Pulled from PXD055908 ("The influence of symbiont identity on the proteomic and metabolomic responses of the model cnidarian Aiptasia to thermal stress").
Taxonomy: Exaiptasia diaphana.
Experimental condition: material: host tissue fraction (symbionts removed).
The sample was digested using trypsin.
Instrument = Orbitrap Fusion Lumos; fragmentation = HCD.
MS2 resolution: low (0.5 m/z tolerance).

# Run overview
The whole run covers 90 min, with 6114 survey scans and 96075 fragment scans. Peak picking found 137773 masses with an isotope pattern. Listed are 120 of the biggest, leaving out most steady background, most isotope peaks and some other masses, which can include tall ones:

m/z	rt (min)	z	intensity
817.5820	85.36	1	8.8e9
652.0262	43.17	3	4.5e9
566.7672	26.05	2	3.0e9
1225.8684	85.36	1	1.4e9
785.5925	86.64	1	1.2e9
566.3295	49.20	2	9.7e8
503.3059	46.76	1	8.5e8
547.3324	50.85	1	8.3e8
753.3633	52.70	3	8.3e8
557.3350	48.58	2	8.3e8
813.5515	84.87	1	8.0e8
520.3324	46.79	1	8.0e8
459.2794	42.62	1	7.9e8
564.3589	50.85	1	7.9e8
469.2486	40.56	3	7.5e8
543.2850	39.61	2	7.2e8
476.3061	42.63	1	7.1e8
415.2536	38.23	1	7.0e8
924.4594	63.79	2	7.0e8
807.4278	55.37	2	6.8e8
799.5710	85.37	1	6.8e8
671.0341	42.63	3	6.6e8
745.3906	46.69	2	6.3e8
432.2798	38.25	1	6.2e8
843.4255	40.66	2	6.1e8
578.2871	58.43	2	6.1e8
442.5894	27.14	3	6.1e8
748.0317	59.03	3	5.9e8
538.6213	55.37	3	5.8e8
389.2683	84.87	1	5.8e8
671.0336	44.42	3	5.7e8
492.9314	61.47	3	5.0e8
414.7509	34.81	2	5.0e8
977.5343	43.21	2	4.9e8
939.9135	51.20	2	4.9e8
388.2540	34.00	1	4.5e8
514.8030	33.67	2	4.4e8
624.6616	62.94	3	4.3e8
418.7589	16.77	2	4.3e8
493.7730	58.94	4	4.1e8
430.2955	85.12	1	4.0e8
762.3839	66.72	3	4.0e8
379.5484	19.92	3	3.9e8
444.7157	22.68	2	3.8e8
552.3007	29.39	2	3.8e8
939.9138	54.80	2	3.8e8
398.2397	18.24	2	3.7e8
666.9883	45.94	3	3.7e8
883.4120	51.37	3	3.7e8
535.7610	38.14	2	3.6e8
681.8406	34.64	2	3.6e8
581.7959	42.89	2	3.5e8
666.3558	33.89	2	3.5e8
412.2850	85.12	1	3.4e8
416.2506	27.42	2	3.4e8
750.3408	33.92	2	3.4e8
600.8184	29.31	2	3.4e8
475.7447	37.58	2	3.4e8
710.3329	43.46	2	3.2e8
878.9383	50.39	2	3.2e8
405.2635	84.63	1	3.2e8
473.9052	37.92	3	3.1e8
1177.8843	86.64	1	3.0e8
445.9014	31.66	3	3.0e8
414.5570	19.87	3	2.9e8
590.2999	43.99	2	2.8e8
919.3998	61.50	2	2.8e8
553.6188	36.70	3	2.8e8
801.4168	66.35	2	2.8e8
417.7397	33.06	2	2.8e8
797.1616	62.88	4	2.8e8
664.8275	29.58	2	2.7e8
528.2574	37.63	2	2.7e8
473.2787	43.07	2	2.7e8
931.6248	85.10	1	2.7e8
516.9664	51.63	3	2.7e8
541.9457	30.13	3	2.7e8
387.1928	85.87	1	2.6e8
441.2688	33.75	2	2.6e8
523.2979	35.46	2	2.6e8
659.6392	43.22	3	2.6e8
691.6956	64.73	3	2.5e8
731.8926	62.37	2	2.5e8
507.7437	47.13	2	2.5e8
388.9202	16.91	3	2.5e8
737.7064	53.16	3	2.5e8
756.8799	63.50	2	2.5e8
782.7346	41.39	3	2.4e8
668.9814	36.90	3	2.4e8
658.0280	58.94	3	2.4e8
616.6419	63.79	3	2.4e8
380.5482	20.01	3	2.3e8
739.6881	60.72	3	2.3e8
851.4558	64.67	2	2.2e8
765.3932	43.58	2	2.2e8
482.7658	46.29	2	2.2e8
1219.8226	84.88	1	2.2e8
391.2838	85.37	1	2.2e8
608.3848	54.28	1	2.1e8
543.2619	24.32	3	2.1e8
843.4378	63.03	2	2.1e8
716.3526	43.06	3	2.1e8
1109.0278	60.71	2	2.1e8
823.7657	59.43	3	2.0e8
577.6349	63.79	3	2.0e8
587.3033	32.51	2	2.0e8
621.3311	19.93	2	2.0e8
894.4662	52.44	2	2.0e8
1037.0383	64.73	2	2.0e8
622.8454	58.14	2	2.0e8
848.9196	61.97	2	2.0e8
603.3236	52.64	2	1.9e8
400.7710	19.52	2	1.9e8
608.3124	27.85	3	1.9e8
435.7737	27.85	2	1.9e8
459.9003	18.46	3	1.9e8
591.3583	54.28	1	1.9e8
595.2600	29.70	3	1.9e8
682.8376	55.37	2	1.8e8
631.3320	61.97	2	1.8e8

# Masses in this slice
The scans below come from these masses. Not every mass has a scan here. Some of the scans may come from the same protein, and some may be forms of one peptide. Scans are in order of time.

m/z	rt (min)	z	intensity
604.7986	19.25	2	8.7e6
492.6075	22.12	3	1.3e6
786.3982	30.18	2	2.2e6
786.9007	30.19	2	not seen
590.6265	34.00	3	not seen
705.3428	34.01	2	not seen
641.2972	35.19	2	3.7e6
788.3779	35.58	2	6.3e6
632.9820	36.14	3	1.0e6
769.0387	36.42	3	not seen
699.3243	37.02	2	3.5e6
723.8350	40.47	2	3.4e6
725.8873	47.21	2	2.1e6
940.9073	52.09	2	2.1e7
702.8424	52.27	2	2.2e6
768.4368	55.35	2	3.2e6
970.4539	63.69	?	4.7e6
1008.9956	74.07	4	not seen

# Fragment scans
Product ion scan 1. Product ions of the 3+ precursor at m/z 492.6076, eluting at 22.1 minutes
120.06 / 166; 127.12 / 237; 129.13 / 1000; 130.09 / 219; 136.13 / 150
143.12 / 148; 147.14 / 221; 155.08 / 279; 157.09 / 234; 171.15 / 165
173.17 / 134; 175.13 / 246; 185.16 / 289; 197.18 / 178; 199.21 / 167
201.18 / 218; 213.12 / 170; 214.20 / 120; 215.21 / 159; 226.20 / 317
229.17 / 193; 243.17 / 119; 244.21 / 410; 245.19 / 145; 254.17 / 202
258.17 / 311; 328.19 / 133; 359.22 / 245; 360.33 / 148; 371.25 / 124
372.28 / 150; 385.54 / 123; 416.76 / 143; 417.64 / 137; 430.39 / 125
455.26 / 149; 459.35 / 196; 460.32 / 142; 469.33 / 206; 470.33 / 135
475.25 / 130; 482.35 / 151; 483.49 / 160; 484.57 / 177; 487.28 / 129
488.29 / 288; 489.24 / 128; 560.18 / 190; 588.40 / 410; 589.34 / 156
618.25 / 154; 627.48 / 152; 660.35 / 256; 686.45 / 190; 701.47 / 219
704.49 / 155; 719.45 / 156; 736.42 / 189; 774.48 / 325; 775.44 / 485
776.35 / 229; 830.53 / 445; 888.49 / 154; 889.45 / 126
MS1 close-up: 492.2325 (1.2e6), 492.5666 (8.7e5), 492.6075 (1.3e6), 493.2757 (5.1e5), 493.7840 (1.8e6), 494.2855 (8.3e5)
Ranked matches: {"KLFEEGALESKPK": "99%"}
From: Uncharacterized protein (A0A913YK70)
Fragment matches: 147.14 [y1], 244.21 [y2], 372.28 [y3], 459.35 [y4], 588.40 [y5], 701.47 [y6], 258.17 [y7^3], 704.49 [b6], 775.44 [b7], 888.49 [b8], 129.13 [y1-H2O], 226.20 [y2-H2O], 371.25 [b3-H2O], 120.06 [immonium F], 589.34 [y5 13C], 776.35 [b7 13C]

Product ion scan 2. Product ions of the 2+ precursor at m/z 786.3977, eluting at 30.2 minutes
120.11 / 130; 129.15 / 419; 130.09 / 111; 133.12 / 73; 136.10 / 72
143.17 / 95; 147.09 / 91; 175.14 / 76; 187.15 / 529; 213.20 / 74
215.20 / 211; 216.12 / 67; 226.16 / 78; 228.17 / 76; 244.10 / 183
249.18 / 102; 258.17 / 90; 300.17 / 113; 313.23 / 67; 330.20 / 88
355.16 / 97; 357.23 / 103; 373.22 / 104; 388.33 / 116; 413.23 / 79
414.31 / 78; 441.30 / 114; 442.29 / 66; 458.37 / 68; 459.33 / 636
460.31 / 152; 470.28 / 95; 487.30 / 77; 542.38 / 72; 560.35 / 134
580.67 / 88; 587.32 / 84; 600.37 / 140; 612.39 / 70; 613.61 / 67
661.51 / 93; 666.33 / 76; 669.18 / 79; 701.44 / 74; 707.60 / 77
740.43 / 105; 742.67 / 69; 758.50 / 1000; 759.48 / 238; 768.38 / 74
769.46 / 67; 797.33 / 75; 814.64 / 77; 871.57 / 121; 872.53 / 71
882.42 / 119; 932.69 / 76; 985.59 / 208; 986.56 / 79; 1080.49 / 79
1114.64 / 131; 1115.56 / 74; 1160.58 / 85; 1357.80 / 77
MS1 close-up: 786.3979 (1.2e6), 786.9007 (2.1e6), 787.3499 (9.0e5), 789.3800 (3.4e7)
Ranked matches: {"TIDQENLPTTPGSAK": "99%"}
From: Uncharacterized protein (A0A913YK70)
Fragment matches: 147.09 [y1], 459.33 [y5], 560.35 [y6], 661.51 [y7], 758.50 [y8], 871.57 [y9], 985.59 [y10], 1114.64 [y11], 1357.80 [y13], 215.20 [b2], 330.20 [b3], 458.37 [b4], 587.32 [b5], 701.44 [b6], 814.64 [b7], 129.15 [y1-H2O], 542.38 [y6-H2O], 740.43 [y8-H2O], 313.23 [b3-NH3], 797.33 [b7-NH3], 187.15 [a2], 441.30 [b4-NH3 or y5-H2O], 460.31 [y5 13C], 759.48 [y8 13C], 872.53 [y9 13C], 986.56 [y10 13C], 1115.56 [y11 13C]

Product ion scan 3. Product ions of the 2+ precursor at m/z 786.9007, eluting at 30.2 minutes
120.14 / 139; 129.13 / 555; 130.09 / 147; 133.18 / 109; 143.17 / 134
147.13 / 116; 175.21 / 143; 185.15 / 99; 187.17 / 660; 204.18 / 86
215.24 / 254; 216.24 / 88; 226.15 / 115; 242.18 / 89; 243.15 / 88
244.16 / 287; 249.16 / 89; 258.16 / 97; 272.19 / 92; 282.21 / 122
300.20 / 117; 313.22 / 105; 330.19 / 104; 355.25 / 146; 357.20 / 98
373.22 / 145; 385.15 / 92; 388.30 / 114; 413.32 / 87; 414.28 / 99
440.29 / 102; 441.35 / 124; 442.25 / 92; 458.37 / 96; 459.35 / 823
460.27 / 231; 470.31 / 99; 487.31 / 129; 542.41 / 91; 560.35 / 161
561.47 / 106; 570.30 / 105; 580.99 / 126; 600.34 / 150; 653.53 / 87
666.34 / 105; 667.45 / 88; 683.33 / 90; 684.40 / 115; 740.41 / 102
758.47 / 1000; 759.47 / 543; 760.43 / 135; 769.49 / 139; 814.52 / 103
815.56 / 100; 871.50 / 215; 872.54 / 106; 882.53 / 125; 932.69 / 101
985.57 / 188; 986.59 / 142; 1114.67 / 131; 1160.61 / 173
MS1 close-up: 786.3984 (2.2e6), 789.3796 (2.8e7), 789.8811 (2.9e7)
Ranked matches: {"TIDQENLPTTPGSAK as its M+1 isotope": "99%"}
From: Uncharacterized protein (A0A913YK70)
Fragment matches: 147.13 [y1], 459.35 [y5], 560.35 [y6], 758.47 [y8], 871.50 [y9], 985.57 [y10], 1114.67 [y11], 215.24 [b2], 330.19 [b3], 458.37 [b4], 814.52 [b7], 129.13 [y1-H2O], 740.41 [y8-H2O], 440.29 [b4-H2O], 570.30 [b5-NH3], 683.33 [b6-H2O], 684.40 [b6-NH3], 187.17 [a2], 441.35 [y5-H2O or b4-NH3], 460.27 [y5 13C], 759.47 [y8 13C], 872.54 [y9 13C], 986.59 [y10 13C]

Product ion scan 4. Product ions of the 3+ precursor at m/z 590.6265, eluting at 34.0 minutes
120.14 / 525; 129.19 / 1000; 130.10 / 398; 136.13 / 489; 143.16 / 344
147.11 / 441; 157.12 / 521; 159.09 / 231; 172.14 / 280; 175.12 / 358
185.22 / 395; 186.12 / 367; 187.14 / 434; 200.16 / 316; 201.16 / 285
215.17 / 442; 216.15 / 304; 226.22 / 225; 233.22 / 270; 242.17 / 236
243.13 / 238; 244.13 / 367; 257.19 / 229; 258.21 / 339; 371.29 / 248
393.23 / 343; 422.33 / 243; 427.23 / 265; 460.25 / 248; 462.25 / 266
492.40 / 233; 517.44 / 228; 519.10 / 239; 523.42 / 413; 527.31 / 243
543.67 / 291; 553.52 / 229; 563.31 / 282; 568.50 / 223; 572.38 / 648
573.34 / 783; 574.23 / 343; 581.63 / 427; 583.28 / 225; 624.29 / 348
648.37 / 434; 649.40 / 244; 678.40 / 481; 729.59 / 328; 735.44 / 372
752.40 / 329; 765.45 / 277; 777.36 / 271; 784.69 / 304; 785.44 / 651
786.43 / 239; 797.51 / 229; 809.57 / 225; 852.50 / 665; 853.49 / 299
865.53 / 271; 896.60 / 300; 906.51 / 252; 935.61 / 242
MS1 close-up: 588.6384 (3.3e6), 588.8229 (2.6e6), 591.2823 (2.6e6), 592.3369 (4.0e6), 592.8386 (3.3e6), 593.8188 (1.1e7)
Ranked matches: {"ALQEELSTIHGEASER": "90%"}
From: Uncharacterized protein (A0A913YK70)
Fragment matches: 175.12 [y1], 462.25 [y4], 648.37 [y6], 785.44 [y7], 729.59 [y13^2], 185.22 [b2], 157.12 [a2 or y1-H2O], 649.40 [y6 13C], 786.43 [y7 13C]

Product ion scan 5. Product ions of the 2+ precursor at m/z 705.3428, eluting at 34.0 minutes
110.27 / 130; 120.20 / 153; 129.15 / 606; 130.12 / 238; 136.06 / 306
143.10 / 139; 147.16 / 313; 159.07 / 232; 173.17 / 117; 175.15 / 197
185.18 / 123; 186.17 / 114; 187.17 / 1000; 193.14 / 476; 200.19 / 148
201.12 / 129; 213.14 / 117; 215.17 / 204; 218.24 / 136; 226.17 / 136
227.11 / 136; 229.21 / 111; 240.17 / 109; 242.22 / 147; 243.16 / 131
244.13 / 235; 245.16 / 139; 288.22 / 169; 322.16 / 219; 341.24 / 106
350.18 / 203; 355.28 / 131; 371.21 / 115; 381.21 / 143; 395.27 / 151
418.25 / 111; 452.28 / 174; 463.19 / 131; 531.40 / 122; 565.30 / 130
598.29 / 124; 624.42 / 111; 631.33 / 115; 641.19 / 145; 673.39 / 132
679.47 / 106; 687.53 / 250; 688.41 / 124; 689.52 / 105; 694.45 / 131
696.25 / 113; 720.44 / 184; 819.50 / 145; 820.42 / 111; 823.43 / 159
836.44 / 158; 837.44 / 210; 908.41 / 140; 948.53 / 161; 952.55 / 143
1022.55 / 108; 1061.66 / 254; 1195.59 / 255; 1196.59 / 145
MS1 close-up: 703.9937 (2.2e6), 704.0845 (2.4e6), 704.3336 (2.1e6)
Ranked matches: {"TIDQEEELAYAK": "99%"}
From: Uncharacterized protein (A0A913YK70)
Fragment matches: 147.16 [y1], 218.24 [y2], 381.21 [y3], 452.28 [y4], 565.30 [y5], 694.45 [y6], 823.43 [y7], 952.55 [y8], 1195.59 [y10], 598.29 [y10^2], 215.17 [b2], 129.15 [y1-H2O], 200.19 [y2-H2O], 187.17 [a2], 696.25 [p-H2O^2], 136.06 [immonium Y], 1196.59 [y10 13C]

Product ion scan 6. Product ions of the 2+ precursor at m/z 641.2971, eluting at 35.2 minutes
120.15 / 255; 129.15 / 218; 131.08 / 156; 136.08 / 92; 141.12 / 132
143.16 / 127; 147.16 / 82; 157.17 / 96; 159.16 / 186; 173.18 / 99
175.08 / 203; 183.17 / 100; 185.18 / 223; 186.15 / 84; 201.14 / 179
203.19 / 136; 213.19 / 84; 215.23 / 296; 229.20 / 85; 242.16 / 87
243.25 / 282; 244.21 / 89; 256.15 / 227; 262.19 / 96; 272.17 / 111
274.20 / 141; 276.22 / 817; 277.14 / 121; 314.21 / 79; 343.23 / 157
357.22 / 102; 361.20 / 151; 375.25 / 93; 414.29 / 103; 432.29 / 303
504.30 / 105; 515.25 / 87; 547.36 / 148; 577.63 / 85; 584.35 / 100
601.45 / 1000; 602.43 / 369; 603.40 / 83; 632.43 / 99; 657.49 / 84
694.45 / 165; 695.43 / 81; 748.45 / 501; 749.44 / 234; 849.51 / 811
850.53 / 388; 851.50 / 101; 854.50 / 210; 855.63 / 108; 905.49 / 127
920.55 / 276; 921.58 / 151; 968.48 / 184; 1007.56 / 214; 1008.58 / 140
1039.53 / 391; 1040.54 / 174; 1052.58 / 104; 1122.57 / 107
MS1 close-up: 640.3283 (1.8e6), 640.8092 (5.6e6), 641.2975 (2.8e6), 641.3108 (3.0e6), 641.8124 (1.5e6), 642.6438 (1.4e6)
Ranked matches: {"LEANC[Carbamidomethyl]FDGISR": "99%"}
From: Eukaryotic translation initiation factor 4C (A0A913Y4U4)
Fragment matches: 175.08 [y1], 262.19 [y2], 375.25 [y3], 432.29 [y4], 547.36 [y5], 274.20 [y5^2], 694.45 [y6], 854.50 [y7], 968.48 [y8], 1039.53 [y9], 243.25 [b2], 314.21 [b3], 157.17 [y1-H2O], 414.29 [y4-H2O], 215.23 [a2], 632.43 [p-H2O^2], 120.15 [immonium F], 695.43 [y6 13C], 855.63 [y7 13C], 1040.54 [y9 13C]

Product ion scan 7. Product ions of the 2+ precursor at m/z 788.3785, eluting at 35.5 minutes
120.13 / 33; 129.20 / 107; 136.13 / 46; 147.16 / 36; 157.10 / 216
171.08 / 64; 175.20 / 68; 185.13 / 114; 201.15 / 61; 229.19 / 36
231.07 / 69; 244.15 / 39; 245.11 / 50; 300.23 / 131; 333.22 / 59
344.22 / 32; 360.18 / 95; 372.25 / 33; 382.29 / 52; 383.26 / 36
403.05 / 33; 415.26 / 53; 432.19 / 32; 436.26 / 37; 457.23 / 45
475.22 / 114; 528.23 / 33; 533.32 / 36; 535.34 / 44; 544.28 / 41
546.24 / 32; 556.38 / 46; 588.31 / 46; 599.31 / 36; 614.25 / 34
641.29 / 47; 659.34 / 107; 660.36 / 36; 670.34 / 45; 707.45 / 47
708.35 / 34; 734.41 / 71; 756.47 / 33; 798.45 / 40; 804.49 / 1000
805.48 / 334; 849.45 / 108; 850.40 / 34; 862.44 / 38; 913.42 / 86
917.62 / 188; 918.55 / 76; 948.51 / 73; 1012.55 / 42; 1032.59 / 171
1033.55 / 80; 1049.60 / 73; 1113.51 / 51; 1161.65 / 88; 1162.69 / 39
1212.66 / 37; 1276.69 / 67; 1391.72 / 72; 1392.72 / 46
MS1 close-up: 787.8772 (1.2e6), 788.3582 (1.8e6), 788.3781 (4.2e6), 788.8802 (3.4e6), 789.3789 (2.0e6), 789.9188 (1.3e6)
Ranked matches: {"AIDDEDLPSSTVSAR": "99%"}
From: Uncharacterized protein (A0A913YK70)
Fragment matches: 175.20 [y1], 333.22 [y3], 432.19 [y4], 533.32 [y5], 707.45 [y7], 804.49 [y8], 917.62 [y9], 1032.59 [y10], 1161.65 [y11], 1276.69 [y12], 1391.72 [y13], 185.13 [b2], 300.23 [b3], 544.28 [b5], 659.34 [b6], 229.19 [y2-NH3], 641.29 [b6-H2O], 157.10 [a2 or y1-H2O], 660.36 [b6 13C], 805.48 [y8 13C], 918.55 [y9 13C], 1033.55 [y10 13C], 1162.69 [y11 13C], 1392.72 [y13 13C]

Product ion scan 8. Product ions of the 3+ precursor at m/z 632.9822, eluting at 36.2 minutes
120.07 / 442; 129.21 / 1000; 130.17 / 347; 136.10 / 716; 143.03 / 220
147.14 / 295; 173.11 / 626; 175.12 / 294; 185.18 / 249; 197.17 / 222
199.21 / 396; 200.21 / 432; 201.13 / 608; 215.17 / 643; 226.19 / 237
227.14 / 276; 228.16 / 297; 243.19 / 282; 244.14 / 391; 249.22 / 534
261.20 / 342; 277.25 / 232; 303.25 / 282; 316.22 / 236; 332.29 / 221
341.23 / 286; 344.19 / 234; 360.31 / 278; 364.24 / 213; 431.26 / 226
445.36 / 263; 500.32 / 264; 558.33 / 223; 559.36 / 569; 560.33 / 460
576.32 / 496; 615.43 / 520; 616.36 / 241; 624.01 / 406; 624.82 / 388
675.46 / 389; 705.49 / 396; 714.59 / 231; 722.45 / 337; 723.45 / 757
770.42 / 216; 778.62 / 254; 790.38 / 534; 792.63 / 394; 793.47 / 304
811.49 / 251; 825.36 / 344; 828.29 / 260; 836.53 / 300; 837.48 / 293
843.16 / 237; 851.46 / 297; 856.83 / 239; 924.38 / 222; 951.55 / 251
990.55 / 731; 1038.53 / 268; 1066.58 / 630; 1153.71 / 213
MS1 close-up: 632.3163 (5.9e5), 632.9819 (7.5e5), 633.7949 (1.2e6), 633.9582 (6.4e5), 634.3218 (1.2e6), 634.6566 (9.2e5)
Ranked matches: {"ELVFKEDGQEYAQVNK": "99%"}
From: Eukaryotic translation initiation factor 4C (A0A913Y4U4)
Fragment matches: 147.14 [y1], 261.20 [y2], 360.31 [y3], 559.36 [y5], 722.45 [y6], 851.46 [y7], 576.32 [y10^2], 778.62 [y13^2], 828.29 [y14^2], 431.26 [b7^2], 215.17 [a2], 243.19 [b2 or y2-H2O], 120.07 [immonium F], 136.10 [immonium Y]

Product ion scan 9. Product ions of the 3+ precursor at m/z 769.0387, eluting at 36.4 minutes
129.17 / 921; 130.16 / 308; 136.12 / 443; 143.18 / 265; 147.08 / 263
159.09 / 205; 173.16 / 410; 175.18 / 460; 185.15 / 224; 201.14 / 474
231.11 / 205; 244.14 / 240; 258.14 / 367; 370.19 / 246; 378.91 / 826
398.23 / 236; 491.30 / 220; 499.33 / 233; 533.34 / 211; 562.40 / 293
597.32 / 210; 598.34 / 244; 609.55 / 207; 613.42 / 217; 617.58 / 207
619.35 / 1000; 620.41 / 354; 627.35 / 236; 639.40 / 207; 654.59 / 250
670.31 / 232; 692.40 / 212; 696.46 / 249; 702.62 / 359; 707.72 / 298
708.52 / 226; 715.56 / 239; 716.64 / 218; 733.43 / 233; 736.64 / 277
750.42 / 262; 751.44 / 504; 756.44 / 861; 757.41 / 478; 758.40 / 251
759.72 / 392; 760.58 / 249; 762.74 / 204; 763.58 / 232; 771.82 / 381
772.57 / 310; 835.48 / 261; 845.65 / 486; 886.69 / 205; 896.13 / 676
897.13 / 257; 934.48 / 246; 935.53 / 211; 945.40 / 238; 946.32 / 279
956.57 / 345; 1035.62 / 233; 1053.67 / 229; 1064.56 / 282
Ranked matches: {"AEGSAVTFKDDLDTVHGAASASR": "99%"}
From: Uncharacterized protein (A0A913YK70)
Fragment matches: 175.18 [y1], 491.30 [y5], 562.40 [y6], 619.35 [y7], 756.44 [y8], 378.91 [y8^2], 956.57 [y10], 771.82 [y15^2], 845.65 [y16^2], 896.13 [y17^2], 945.40 [y18^2], 654.59 [y19^3], 702.62 [y21^3], 201.14 [b2], 258.14 [b3], 398.23 [b5-H2O], 598.34 [b7-H2O], 934.48 [b19-H2O^2], 173.16 [a2], 620.41 [y7 13C], 757.41 [y8 13C]

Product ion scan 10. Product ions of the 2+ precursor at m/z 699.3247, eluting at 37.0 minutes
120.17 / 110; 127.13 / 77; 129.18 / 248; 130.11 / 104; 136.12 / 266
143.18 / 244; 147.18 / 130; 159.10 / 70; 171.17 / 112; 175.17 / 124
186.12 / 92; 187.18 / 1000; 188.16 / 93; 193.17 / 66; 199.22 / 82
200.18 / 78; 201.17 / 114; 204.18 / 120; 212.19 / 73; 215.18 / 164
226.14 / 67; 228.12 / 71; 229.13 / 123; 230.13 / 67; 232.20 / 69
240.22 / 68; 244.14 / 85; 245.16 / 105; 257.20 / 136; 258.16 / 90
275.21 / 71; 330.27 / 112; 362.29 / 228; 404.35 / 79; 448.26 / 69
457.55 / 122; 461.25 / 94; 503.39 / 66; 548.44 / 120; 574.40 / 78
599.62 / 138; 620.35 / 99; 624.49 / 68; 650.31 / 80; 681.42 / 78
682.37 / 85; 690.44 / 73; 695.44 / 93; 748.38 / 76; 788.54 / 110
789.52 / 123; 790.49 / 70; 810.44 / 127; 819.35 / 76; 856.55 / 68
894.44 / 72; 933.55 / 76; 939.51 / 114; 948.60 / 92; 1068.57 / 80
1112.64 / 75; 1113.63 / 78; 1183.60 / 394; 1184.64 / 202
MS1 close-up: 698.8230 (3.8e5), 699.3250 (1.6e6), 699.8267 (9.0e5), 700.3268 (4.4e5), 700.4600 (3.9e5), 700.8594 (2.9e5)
Ranked matches: {"TIDEEDFSVSAGK": "99%"}
From: Uncharacterized protein (A0A913YK70)
Fragment matches: 147.18 [y1], 204.18 [y2], 275.21 [y3], 362.29 [y4], 461.25 [y5], 548.44 [y6], 695.44 [y7], 810.44 [y8], 939.51 [y9], 1068.57 [y10], 1183.60 [y11], 215.18 [b2], 330.27 [b3], 129.18 [y1-H2O], 186.12 [y2-H2O], 257.20 [y3-H2O], 187.18 [a2], 690.44 [p-H2O^2], 120.17 [immonium F], 1184.64 [y11 13C]

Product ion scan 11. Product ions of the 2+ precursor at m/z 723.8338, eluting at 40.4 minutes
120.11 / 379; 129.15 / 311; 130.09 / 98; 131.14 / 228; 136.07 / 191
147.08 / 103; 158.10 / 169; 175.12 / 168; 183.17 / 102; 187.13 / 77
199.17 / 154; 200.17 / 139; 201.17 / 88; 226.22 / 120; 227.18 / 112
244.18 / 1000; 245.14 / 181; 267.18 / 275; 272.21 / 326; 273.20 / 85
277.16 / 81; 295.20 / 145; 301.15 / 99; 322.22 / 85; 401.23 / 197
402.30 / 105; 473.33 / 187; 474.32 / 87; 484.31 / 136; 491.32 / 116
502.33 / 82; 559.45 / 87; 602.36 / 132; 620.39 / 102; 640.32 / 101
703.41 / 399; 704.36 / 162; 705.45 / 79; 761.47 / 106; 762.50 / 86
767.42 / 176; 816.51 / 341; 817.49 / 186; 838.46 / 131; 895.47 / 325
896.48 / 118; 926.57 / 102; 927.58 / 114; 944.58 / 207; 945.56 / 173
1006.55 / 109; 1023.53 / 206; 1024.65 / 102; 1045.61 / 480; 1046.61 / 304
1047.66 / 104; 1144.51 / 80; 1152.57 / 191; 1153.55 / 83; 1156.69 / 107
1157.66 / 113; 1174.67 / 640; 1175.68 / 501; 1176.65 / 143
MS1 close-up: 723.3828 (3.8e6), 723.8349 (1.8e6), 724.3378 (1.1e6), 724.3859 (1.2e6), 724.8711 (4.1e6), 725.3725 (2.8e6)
Ranked matches: {"FFEQGAFEQTSR": "99%"}
From: Uncharacterized protein (A0A913YK70)
Fragment matches: 175.12 [y1], 491.32 [y4], 620.39 [y5], 767.42 [y6], 838.46 [y7], 895.47 [y8], 1023.53 [y9], 1152.57 [y10], 295.20 [b2], 158.10 [y1-NH3], 244.18 [y2-H2O], 473.33 [y4-H2O], 602.36 [y5-H2O], 277.16 [b2-H2O], 267.18 [a2], 896.48 [y8 13C], 1024.65 [y9 13C], 1153.55 [y10 13C]

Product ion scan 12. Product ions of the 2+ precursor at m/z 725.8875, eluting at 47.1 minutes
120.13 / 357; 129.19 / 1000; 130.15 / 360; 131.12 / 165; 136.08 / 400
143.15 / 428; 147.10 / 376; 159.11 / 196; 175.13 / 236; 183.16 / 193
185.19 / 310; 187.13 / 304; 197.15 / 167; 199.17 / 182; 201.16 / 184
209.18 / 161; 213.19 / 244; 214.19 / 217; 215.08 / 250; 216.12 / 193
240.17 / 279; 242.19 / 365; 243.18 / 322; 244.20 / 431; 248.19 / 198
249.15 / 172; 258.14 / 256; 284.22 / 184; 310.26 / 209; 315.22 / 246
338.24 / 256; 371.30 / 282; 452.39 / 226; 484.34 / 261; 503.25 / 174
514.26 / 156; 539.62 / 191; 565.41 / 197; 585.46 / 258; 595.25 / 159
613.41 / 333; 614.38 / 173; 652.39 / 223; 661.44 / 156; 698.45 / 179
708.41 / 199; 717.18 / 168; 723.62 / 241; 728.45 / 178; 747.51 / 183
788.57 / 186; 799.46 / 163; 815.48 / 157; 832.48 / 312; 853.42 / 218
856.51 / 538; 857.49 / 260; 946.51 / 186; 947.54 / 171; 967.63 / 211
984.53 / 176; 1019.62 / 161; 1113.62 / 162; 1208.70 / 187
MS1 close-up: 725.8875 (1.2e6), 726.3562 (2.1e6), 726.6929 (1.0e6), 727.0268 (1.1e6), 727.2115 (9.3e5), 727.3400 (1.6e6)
Ranked matches: {"[Gln->pyro-Glu]-QLIEQGAYIHAPK": "99%"}
From: Uncharacterized protein (A0A913YK70)
Fragment matches: 147.10 [y1], 244.20 [y2], 315.22 [y3], 452.39 [y4], 565.41 [y5], 728.45 [y6], 799.46 [y7], 856.51 [y8], 984.53 [y9], 1113.62 [y10], 338.24 [b3], 595.25 [b5], 652.39 [b6], 129.19 [y1-H2O], 1208.70 [y11-H2O], 197.15 [a2], 310.26 [a3], 717.18 [p-H2O^2], 136.08 [immonium Y], 857.49 [y8 13C]

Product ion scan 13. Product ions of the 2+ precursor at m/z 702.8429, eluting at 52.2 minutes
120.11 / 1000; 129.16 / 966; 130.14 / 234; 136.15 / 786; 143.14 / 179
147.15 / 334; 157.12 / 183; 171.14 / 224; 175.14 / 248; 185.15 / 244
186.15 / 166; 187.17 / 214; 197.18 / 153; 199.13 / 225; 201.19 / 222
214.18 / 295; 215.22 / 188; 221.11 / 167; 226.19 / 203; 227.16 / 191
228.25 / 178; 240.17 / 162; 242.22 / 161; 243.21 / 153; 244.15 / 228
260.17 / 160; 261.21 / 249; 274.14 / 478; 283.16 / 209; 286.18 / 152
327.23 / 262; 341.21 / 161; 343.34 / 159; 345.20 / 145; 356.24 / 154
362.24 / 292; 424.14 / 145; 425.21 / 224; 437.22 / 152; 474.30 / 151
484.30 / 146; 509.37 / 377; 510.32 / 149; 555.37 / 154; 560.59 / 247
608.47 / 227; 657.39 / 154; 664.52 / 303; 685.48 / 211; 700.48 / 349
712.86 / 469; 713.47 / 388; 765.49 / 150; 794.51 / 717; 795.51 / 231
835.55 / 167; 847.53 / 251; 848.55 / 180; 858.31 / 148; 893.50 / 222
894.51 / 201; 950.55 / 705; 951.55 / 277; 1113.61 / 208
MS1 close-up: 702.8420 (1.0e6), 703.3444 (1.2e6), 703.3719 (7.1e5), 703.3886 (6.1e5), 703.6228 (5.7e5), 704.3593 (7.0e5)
Ranked matches: {"GSFYGVGEVFTNK": "99%"}
From: VWFC domain-containing protein (A0A913XMQ3)
Fragment matches: 147.15 [y1], 261.21 [y2], 362.24 [y3], 509.37 [y4], 608.47 [y5], 794.51 [y7], 893.50 [y8], 950.55 [y9], 1113.61 [y10], 129.16 [y1-H2O], 244.15 [y2-NH3], 345.20 [y3-NH3], 274.14 [b3-H2O], 437.22 [b4-H2O], 484.30 [a5], 120.11 [immonium F], 136.15 [immonium Y], 510.32 [y4 13C], 795.51 [y7 13C], 951.55 [y9 13C]

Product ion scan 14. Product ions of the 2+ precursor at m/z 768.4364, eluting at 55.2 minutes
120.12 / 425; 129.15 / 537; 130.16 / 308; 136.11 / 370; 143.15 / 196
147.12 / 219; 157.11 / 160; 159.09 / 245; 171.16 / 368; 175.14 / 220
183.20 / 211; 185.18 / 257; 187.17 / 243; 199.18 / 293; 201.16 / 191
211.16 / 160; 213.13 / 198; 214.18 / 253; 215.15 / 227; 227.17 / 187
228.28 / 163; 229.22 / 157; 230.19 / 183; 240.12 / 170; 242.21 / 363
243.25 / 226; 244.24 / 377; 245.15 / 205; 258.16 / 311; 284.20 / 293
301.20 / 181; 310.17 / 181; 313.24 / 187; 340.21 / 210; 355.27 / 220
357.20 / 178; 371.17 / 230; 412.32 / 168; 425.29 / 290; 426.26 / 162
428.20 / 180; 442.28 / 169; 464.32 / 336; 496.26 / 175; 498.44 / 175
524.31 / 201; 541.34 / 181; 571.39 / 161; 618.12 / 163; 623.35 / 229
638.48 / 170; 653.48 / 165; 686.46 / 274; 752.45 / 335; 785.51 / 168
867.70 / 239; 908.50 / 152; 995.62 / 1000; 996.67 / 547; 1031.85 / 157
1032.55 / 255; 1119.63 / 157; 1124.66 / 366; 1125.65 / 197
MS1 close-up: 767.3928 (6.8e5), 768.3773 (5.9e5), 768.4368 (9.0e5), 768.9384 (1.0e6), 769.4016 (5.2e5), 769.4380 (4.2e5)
Ranked matches: {"VAIQEPLVDVVEPK": "99%"}
From: type I protein arginine methyltransferase (A0A913WZ80)
Fragment matches: 147.12 [y1], 244.24 [y2], 571.39 [y5], 686.46 [y6], 785.51 [y7], 995.62 [y9], 498.44 [y9^2], 1124.66 [y10], 171.16 [b2], 284.20 [b3], 412.32 [b4], 541.34 [b5], 638.48 [b6], 129.15 [y1-H2O], 227.17 [y2-NH3], 355.27 [y3-H2O], 524.31 [b5-NH3], 143.15 [a2], 996.67 [y9 13C], 1125.65 [y10 13C]

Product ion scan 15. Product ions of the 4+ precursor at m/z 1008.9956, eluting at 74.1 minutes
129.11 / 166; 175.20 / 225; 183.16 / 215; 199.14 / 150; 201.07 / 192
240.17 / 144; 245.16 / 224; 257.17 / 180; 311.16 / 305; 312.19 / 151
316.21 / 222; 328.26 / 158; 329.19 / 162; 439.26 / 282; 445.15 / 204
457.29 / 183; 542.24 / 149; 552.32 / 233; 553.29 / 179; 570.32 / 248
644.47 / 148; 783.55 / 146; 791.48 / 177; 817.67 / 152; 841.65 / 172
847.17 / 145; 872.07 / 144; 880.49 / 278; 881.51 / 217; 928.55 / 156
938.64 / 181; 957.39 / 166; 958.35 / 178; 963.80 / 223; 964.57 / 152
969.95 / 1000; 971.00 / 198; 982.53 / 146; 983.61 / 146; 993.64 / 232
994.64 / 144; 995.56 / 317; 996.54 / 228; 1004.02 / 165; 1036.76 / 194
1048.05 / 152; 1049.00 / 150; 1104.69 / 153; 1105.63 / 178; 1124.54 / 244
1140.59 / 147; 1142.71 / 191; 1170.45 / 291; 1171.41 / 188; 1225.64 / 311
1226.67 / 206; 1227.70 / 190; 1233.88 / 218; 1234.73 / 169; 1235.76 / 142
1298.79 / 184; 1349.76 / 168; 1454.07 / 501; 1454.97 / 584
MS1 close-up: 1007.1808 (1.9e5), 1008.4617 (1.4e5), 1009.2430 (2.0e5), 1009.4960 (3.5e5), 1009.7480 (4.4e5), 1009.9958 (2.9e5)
Ranked matches: {"EAQQLIDEAEPLTEEEIEEKEQLLTEGFTNWSKR": "90%"}
From: Uncharacterized protein (A0A913X2Y8)
Fragment matches: 175.20 [y1], 791.48 [y6], 938.64 [y7], 995.56 [y8], 1124.54 [y9], 1225.64 [y10], 1048.05 [y17^2], 1104.69 [y18^2], 1233.88 [y20^2], 1454.07 [y24^2], 201.07 [b2], 329.19 [b3], 457.29 [b4], 570.32 [b5], 969.95 [b17^2], 1454.97 [b25^2], 183.16 [b2-H2O], 311.16 [b3-H2O], 439.26 [b4-H2O], 552.32 [b5-H2O], 996.54 [y8 13C], 1226.67 [y10 13C]

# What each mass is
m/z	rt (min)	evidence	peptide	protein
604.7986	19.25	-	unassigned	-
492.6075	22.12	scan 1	KLFEEGALESKPK	Uncharacterized protein (A0A913YK70)
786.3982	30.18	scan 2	TIDQENLPTTPGSAK	Uncharacterized protein (A0A913YK70)
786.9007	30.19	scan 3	TIDQENLPTTPGSAK as its M+1 isotope	Uncharacterized protein (A0A913YK70)
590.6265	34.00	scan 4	ALQEELSTIHGEASER	Uncharacterized protein (A0A913YK70)
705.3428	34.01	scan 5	TIDQEEELAYAK	Uncharacterized protein (A0A913YK70)
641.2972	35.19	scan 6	LEANC[Carbamidomethyl]FDGISR	Eukaryotic translation initiation factor 4C (A0A913Y4U4)
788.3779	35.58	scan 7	AIDDEDLPSSTVSAR	Uncharacterized protein (A0A913YK70)
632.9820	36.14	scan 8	ELVFKEDGQEYAQVNK	Eukaryotic translation initiation factor 4C (A0A913Y4U4)
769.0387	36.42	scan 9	AEGSAVTFKDDLDTVHGAASASR	Uncharacterized protein (A0A913YK70)
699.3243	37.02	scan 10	TIDEEDFSVSAGK	Uncharacterized protein (A0A913YK70)
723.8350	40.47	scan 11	FFEQGAFEQTSR	Uncharacterized protein (A0A913YK70)
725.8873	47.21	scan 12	[Gln->pyro-Glu]-QLIEQGAYIHAPK	Uncharacterized protein (A0A913YK70)
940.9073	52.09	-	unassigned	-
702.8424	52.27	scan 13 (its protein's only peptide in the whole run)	GSFYGVGEVFTNK	VWFC domain-containing protein (A0A913XMQ3) (rests on one peptide)
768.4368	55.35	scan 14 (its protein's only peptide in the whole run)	VAIQEPLVDVVEPK	type I protein arginine methyltransferase (A0A913WZ80) (rests on one peptide)
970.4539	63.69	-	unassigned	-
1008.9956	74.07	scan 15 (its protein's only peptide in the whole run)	EAQQLIDEAEPLTEEEIEEKEQLLTEGFTNWSKR	Uncharacterized protein (A0A913X2Y8) (rests on one peptide)

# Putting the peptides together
- Scans 1, 2, 3, 4, 5, 7, 9, 10, 11 and 12: 9 peptides of Uncharacterized protein (A0A913YK70). These scans cover residues 358-380, 460-474, 492-504, 556-570, 574-586, 620-631, 702-714, 762-777 and 780-791 of its 817 residues.
- Scans 6 and 8: 2 peptides of Eukaryotic translation initiation factor 4C (A0A913Y4U4). These scans cover residues 25-40 and 47-57 of its 146 residues.